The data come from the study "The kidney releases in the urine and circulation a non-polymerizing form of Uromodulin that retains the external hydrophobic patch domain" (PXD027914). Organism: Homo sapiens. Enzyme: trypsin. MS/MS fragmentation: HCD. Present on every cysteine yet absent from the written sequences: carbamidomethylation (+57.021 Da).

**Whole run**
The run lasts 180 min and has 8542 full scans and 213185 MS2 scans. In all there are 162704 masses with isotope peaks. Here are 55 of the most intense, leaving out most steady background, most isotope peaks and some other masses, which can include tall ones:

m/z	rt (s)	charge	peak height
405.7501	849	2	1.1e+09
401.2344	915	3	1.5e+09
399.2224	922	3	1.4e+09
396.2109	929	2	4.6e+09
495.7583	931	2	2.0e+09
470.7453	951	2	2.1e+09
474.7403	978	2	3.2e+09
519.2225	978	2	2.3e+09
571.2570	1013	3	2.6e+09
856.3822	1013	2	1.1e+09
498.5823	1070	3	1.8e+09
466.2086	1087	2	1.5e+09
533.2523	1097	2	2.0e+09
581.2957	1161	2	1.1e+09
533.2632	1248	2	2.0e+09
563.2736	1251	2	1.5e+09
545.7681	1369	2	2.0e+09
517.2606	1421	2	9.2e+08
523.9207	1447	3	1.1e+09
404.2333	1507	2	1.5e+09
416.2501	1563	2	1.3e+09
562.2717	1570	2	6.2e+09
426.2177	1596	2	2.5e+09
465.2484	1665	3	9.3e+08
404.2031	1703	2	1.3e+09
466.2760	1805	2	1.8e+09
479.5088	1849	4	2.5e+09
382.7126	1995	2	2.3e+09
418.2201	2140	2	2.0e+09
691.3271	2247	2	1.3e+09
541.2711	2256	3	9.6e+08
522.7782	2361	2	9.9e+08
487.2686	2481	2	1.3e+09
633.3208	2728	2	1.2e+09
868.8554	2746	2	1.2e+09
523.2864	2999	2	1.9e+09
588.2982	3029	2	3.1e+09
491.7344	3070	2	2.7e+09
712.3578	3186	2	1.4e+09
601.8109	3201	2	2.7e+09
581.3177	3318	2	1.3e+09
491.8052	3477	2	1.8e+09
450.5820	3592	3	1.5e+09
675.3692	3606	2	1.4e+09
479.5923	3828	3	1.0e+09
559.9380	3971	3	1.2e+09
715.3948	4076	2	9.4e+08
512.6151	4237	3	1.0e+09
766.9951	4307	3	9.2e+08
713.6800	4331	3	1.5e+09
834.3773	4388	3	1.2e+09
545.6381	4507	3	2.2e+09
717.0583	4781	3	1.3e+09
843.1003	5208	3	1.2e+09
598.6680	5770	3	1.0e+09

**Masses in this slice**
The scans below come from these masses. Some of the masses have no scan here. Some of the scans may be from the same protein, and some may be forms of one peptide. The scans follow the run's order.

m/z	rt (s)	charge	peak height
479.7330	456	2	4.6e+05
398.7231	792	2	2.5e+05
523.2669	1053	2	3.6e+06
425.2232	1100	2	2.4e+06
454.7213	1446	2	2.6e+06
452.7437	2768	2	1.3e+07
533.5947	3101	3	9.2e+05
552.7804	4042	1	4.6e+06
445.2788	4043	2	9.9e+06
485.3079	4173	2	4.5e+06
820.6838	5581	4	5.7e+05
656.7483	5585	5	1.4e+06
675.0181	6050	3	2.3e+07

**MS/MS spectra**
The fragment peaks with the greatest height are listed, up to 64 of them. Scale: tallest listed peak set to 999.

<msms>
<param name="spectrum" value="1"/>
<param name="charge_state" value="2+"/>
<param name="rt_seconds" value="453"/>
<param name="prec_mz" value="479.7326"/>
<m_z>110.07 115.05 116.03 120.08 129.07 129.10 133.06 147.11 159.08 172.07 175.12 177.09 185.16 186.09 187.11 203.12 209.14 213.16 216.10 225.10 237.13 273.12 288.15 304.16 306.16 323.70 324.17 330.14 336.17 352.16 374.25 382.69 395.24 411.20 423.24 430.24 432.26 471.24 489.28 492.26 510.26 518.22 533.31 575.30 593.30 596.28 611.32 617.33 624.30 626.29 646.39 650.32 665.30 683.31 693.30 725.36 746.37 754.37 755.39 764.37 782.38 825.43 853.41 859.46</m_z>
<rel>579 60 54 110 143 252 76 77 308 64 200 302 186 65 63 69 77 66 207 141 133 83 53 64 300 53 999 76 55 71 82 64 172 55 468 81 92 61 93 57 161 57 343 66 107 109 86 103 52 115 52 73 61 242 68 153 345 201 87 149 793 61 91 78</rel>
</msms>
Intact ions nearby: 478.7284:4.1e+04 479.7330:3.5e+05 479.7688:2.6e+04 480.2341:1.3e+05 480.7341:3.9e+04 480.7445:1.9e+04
Putative peptide: VSHVSTGGGAS
Conf.: secure, 99%
Close rivals: -
Source protein: Phosphoglycerate kinase 1 (PGK1, P00558) (or a close relative)
Peak identities: 110.07 (immonium H) | 115.05 (internal GG) | 129.07 (internal GA) | 159.08 (y2-H2O) | 172.07 (internal GGG) | 177.09 (y2) | 186.09 (internal GGA) | 187.11 (b2) | 209.14 (internal HV-CO) | 216.10 (y3-H2O) | 225.10 (internal SH) | 237.13 (internal HV) | 273.12 (y4-H2O) | 306.16 (b6++) | 324.17 (b3) | 330.14 (y5-H2O) | 382.69 (b9-H2O++) | 395.24 (a4) | 411.20 (internal SHVS) | 423.24 (b4) | 492.26 (b5-H2O) | 510.26 (b5) | 518.22 (y7-H2O) | 593.30 (b6-H2O) | 611.32 (b6) | 650.32 (b7-H2O) | 725.36 (b8) | 764.37 (b9-H2O) | 782.38 (b9) | 853.41 (b10)

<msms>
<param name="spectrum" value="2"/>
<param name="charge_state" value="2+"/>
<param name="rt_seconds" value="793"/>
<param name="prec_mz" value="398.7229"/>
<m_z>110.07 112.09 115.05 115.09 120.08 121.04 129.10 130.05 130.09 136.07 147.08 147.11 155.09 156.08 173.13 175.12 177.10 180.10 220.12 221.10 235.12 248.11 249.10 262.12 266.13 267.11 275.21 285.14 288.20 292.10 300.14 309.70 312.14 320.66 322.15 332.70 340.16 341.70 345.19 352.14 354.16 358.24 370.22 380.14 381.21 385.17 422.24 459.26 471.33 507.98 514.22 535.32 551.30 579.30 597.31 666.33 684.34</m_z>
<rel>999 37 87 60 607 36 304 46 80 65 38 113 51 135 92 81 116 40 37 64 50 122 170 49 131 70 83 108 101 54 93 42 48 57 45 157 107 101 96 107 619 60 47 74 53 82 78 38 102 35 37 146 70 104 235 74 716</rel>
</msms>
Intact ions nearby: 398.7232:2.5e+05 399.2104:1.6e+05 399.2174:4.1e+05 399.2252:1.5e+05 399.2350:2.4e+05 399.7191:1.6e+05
Putative peptide: GGFLM(+15.99)KK
Conf.: probable, 90%
Close rivals: -
Source protein: Phosphoglycerate kinase 1 (PGK1, P00558)
Peak identities: 115.05 (b2) | 120.08 (immonium F) | 129.10 (y1-H2O) | 130.09 (y1-NH3) | 147.11 (y1) | 262.12 (b3) | 275.21 (y2) | 341.70 (y5++) | 358.24 (y3-CH4SO) | 370.22 (y6++) | 422.24 (y3) | 471.33 (y4-CH4SO) | 535.32 (y4)

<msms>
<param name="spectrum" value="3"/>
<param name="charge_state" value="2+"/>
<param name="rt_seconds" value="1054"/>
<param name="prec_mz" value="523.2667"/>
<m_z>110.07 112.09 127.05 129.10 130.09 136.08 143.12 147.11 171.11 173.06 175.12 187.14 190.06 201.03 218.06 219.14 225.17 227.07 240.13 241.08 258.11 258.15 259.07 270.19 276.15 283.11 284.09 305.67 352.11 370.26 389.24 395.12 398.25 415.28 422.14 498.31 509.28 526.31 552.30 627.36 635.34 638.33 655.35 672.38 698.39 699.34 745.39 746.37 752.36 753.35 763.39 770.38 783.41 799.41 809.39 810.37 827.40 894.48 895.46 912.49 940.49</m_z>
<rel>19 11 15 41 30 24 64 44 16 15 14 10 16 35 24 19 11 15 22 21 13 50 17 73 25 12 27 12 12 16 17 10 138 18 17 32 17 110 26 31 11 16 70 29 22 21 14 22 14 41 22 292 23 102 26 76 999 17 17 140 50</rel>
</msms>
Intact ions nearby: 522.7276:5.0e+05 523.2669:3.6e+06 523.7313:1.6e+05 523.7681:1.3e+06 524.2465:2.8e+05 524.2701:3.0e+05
Putative peptide: RLQQEDGIS
Conf.: secure, 99%
Close rivals: -
Source protein: Carboxypeptidase E (CPE, P16870)
Peak identities: 112.09 (immonium R-NH3) | 143.12 (internal GI-CO) | 171.11 (internal GI) | 173.06 (internal DG) | 219.14 (y2) | 258.15 (y3-H2O) | 270.19 (b2) | 276.15 (y3) | 370.26 (a3) | 398.25 (b3) | 498.31 (a4) | 509.28 (b4-NH3) | 526.31 (b4) | 627.36 (a5) | 638.33 (b5-NH3) | 655.35 (b5) | 752.36 (b6-H2O) | 753.35 (b6-NH3) | 770.38 (b6) | 799.41 (a7) | 809.39 (b7-H2O) | 810.37 (b7-NH3) | 827.40 (b7) | 912.49 (a8) | 940.49 (b8)

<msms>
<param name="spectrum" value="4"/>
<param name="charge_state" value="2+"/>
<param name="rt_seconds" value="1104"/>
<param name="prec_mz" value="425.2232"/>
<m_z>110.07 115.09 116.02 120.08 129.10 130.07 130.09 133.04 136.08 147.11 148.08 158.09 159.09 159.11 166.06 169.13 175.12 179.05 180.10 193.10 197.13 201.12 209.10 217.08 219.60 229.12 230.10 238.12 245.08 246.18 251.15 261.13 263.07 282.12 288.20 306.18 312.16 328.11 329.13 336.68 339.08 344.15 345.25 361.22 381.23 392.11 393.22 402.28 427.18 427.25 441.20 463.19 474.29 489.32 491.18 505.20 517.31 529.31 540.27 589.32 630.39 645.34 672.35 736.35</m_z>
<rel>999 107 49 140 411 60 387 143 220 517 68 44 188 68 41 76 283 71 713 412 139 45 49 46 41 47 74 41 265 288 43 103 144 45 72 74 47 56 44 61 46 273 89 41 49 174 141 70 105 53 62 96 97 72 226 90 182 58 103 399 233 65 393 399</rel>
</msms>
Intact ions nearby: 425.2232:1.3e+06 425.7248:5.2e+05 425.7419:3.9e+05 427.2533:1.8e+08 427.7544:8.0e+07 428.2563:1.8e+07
Putative peptide: LM(+15.99)DEVVK
Conf.: secure, 99%
Close rivals: -
Source protein: Phosphoglycerate kinase 1 (PGK1, P00558)
Peak identities: 129.10 (y1-H2O) | 130.09 (y1-NH3) | 147.11 (y1) | 197.13 (b2-CH4SO) | 246.18 (y2) | 261.13 (b2) | 344.15 (internal DEV) | 345.25 (y3) | 392.11 (internal M(+15.99)DE) | 393.22 (precursor-CH4SO++) | 441.20 (b4-CH4SO) | 474.29 (y4) | 491.18 (internal M(+15.99)DEV) | 505.20 (b4) | 540.27 (b5-CH4SO) | 589.32 (y5) | 672.35 (y6-CH4SO) | 736.35 (y6)

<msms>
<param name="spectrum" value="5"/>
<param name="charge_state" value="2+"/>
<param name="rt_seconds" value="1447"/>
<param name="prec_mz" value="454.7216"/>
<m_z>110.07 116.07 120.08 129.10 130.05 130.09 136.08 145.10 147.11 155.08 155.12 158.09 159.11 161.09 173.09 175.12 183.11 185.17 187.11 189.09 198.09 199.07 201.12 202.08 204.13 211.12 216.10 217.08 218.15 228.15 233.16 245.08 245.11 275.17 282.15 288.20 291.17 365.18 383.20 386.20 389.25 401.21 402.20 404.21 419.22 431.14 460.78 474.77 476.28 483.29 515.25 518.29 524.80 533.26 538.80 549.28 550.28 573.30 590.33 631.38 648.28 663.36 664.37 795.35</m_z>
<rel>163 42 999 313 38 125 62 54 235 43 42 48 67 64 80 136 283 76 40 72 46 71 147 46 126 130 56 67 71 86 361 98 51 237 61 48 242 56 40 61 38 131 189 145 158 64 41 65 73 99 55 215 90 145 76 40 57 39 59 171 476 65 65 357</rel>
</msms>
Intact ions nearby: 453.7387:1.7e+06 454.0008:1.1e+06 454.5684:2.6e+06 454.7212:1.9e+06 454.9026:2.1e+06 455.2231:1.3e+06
Putative peptide: LFDEEGAK
Conf.: secure, 99%
Close rivals: -
Source protein: Phosphoglycerate kinase 1 (PGK1, P00558) (or a close relative)
Peak identities: 120.08 (immonium F) | 129.10 (y1-H2O) | 130.09 (y1-NH3) | 147.11 (y1) | 201.12 (y2-NH3) | 217.08 (internal DE-CO) | 218.15 (y2) | 233.16 (a2) | 245.08 (internal DE) | 275.17 (y3) | 386.20 (y4-H2O) | 404.21 (y4) | 431.14 (internal DEEG) | 515.25 (y5-H2O) | 533.26 (y5) | 648.28 (y6) | 795.35 (y7)

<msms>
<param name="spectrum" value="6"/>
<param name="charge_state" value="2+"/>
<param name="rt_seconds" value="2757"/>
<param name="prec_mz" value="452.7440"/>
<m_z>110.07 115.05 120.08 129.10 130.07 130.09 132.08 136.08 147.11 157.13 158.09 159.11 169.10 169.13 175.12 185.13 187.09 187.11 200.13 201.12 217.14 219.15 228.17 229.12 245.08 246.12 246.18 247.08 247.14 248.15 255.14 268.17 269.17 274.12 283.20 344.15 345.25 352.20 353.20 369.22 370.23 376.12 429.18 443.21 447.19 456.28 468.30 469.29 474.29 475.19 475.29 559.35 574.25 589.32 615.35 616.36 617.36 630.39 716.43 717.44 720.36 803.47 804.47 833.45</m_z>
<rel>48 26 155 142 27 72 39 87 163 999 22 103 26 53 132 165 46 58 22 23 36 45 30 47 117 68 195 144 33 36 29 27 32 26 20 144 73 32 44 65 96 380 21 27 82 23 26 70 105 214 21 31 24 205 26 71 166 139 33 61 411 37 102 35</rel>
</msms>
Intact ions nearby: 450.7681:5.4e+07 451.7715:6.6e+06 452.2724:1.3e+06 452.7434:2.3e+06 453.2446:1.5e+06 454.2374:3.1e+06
Against scan 4, the neutral mass is about 55.04 Da heavier. The peaks in common include that scan's y1, y2, y3, y4 and y5.
Putative peptide: ALMDEVVK
Conf.: secure, 99%
Close rivals: -
Source protein: Phosphoglycerate kinase 1 (PGK1, P00558)
Peak identities: 129.10 (y1-H2O) | 130.09 (y1-NH3) | 147.11 (y1) | 157.13 (a2) | 185.13 (b2) | 201.12 (internal EV-CO) | 228.17 (y2-H2O) | 229.12 (internal EV) | 245.08 (internal DE) | 246.18 (y2) | 247.08 (internal MD) | 344.15 (internal DEV) | 345.25 (y3) | 376.12 (internal MDE) | 443.21 (internal DEVV) | 456.28 (y4-H2O) | 474.29 (y4) | 475.19 (internal MDEV) | 589.32 (y5) | 720.36 (y6) | 833.45 (y7)

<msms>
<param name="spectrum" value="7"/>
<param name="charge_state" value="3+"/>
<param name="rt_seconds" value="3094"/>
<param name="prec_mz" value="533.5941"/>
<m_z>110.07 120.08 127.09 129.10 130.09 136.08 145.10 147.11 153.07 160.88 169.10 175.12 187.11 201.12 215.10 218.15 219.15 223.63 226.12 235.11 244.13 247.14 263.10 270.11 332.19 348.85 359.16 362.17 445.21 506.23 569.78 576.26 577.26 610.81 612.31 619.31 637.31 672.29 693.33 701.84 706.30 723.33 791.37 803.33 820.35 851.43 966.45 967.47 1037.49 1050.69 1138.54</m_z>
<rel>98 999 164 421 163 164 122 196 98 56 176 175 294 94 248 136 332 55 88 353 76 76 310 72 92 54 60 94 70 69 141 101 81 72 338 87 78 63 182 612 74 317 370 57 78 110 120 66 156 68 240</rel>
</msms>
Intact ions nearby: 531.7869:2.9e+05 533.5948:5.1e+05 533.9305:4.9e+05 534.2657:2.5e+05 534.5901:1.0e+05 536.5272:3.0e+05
Putative peptide: VDFVTADKFDENAK
Conf.: secure, 99%
Close rivals: -
Source protein: Phosphoglycerate kinase 1 (PGK1, P00558)
Peak identities: 120.08 (immonium F) | 129.10 (y1-H2O) | 130.09 (y1-NH3) | 147.11 (y1) | 187.11 (a2) | 201.12 (y2-NH3) | 215.10 (b2) | 218.15 (y2) | 219.15 (internal FV-CO) | 235.11 (internal DF-CO) | 244.13 (internal DK) | 247.14 (internal FV) | 263.10 (internal DF) | 332.19 (y3) | 362.17 (b3) | 569.78 (b10++) | 576.26 (y5) | 619.31 (y11++) | 706.30 (y6-NH3) | 723.33 (y6) | 851.43 (y7) | 966.45 (y8) | 1037.49 (y9) | 1138.54 (b10)

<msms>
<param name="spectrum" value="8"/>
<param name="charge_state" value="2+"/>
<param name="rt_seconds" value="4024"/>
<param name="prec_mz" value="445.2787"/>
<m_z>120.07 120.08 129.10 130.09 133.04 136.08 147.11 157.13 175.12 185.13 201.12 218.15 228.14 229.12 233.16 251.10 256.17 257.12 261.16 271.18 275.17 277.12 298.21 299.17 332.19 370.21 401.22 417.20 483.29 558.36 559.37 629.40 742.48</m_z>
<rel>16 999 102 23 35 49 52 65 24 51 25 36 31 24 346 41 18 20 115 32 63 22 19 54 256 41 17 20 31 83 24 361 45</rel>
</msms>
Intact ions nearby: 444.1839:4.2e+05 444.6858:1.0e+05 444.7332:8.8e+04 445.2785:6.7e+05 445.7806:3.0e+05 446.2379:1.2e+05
Putative peptide: FLAILGGAK
Conf.: secure, 99%
Close rivals: -
Source protein: Phosphoglycerate kinase 1 (PGK1, P00558) (or a close relative)
Peak identities: 120.08 (immonium F) | 129.10 (y1-H2O) | 130.09 (y1-NH3) | 147.11 (y1) | 157.13 (internal LA-CO) | 185.13 (internal LA) | 201.12 (y2-NH3) | 218.15 (y2) | 228.14 (internal LGG) | 233.16 (a2) | 261.16 (b2) | 275.17 (y3) | 298.21 (internal LAI) | 299.17 (internal LGGA) | 332.19 (b3) | 558.36 (b5) | 629.40 (y7) | 742.48 (y8)

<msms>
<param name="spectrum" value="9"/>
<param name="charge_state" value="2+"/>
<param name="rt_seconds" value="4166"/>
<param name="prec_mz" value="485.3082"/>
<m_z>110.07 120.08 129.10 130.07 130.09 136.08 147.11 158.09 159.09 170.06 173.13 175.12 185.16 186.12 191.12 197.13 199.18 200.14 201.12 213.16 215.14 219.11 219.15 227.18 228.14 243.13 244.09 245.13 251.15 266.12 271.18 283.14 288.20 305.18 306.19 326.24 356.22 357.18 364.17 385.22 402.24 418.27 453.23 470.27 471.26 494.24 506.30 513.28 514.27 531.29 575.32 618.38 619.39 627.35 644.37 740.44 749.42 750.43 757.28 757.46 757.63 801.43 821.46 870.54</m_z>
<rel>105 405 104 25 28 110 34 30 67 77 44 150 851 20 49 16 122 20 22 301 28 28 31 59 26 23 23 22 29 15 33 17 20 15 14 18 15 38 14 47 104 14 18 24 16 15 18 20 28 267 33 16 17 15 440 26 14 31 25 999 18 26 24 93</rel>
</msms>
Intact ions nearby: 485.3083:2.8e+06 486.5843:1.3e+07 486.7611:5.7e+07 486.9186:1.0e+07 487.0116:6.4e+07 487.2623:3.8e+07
Putative peptide: VILLENLR
Conf.: secure, 99%
Close rivals: -
Source protein: Phosphoglycerate kinase 1 (PGK1, P00558) (or a close relative)
Peak identities: 158.09 (y1-NH3) | 175.12 (y1) | 185.16 (a2) | 199.18 (internal IL-CO) | 200.14 (internal NL-CO) | 213.16 (b2) | 215.14 (internal LE-CO) | 227.18 (internal IL) | 228.14 (internal NL) | 243.13 (internal LE) | 244.09 (internal EN) | 271.18 (y2-NH3) | 288.20 (y2) | 326.24 (b3) | 356.22 (internal LLE) | 357.18 (internal LEN) | 385.22 (y3-NH3) | 402.24 (y3) | 513.28 (y4-H2O) | 531.29 (y4) | 627.35 (y5-NH3) | 644.37 (y5) | 757.46 (y6) | 870.54 (y7)

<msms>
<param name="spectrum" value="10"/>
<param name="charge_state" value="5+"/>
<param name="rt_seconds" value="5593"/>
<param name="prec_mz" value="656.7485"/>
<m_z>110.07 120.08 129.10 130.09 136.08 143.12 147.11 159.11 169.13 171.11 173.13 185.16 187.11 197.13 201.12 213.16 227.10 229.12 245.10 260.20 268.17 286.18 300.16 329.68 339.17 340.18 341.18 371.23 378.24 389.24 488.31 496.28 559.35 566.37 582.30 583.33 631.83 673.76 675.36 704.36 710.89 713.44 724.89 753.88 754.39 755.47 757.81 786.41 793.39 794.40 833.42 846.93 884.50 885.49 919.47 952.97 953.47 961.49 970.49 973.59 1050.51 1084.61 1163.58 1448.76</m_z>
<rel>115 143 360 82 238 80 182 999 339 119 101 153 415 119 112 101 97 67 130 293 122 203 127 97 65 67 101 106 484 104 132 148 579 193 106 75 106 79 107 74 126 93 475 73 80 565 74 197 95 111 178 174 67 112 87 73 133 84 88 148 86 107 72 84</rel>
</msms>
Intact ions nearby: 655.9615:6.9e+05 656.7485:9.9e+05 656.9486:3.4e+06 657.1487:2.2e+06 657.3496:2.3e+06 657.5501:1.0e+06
Putative peptide: SVVLMSHLGRPDGVPM(+15.99)PDKYSLEPVAVELK
Conf.: secure, 99%
Close rivals: -
Source protein: Phosphoglycerate kinase 1 (PGK1, P00558)
Peak identities: 110.07 (immonium H) | 129.10 (y1-H2O) | 130.09 (y1-NH3) | 136.08 (immonium Y) | 143.12 (internal LG-CO) | 147.11 (y1) | 159.11 (a2) | 169.13 (internal VP-CO) | 171.11 (internal LG) | 173.13 (internal SL-CO) | 185.16 (internal VL-CO) | 187.11 (b2) | 197.13 (internal VP) | 201.12 (internal SL) | 213.16 (internal VL) | 227.10 (internal EP) | 229.12 (internal VE) | 245.10 (internal PM(+15.99)) | 260.20 (y2) | 268.17 (b3-H2O) | 286.18 (b3) | 300.16 (internal AVE) | 340.18 (internal LEP) | 341.18 (internal PDK) | 371.23 (y3-H2O) | 378.24 (y7++) | 389.24 (y3) | 488.31 (y4) | 496.28 (internal PVAVE) | 559.35 (y5) | 675.36 (b13++) | 704.36 (internal PDKYSL) | 724.89 (b14++) | 754.39 (b7) | 755.47 (y7) | 846.93 (b16++) | 884.50 (y8) | 952.97 (b18++) | 953.47 (b18++ iso1) | 1084.61 (y10) | 1448.76 (b14)

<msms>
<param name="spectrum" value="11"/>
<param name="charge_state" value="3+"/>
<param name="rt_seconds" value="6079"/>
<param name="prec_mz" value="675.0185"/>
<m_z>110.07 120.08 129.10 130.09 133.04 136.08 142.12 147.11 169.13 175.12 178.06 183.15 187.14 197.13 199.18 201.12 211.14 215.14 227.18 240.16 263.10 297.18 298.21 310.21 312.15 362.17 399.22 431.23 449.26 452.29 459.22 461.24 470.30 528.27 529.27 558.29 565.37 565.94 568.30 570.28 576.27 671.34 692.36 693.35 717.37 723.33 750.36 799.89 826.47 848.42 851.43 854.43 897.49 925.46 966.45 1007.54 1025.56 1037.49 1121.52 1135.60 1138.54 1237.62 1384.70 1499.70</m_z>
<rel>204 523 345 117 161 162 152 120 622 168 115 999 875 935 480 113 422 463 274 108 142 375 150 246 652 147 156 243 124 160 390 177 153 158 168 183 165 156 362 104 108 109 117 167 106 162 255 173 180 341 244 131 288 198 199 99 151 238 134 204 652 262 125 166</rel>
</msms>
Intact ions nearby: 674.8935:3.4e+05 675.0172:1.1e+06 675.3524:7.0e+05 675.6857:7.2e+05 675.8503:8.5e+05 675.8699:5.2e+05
Relative to scan 7, the neutral mass is about 424.27 Da heavier. Shared peaks include that scan's y1, y5, y6, y7, y8 and y9.
Putative peptide: ITLPVDFVTADKFDENAK
Conf.: secure, 99%
Close rivals: -
Source protein: Phosphoglycerate kinase 1 (PGK1, P00558)
Peak identities: 120.08 (immonium F) | 129.10 (y1-H2O) | 130.09 (y1-NH3) | 147.11 (y1) | 183.15 (internal LP-CO) | 187.14 (a2) | 197.13 (b2-H2O) | 201.12 (y2-NH3) | 211.14 (internal LP) | 215.14 (b2) | 263.10 (internal DF) | 310.21 (b3-H2O) | 312.15 (internal PVD) | 362.17 (y6++) | 459.22 (internal PVDF) | 461.24 (y4) | 558.29 (internal PVDFV) | 565.94 (y15+++) | 576.27 (y5) | 723.33 (y6) | 750.36 (y13++) | 799.89 (y14++) | 848.42 (y15++) | 851.43 (y7) | 966.45 (y8) | 1037.49 (y9) | 1121.52 (y10-NH3) | 1138.54 (y10) | 1237.62 (y11) | 1499.70 (y13)

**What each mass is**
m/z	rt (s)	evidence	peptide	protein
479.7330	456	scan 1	VSHVSTGGGAS	PGK1 (or a close relative)
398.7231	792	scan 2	GGFLM(+15.99)KK	PGK1
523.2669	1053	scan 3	RLQQEDGIS	CPE
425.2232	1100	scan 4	LM(+15.99)DEVVK	PGK1
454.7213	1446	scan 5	LFDEEGAK	PGK1 (or a close relative)
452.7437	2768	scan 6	ALMDEVVK	PGK1
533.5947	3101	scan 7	VDFVTADKFDENAK	PGK1
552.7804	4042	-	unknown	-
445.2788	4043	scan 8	FLAILGGAK	PGK1 (or a close relative)
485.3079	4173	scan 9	VILLENLR	PGK1 (or a close relative)
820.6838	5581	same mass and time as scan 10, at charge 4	SVVLMSHLGRPDGVPM(+15.99)PDKYSLEPVAVELK	PGK1
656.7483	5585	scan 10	SVVLMSHLGRPDGVPM(+15.99)PDKYSLEPVAVELK	PGK1
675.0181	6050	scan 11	ITLPVDFVTADKFDENAK	PGK1

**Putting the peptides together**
- Scans 1, 2, 4, 5, 6, 7, 8, 9, 10 and 11: 10 peptides of Phosphoglycerate kinase 1 (PGK1, P00558). These scans cover residues 57-86, 116-123, 186-192, 208-216, 257-264, 280-297, 354-361 and 389-399 of its 417 residues. 4 of the peptides could also come from a close relative.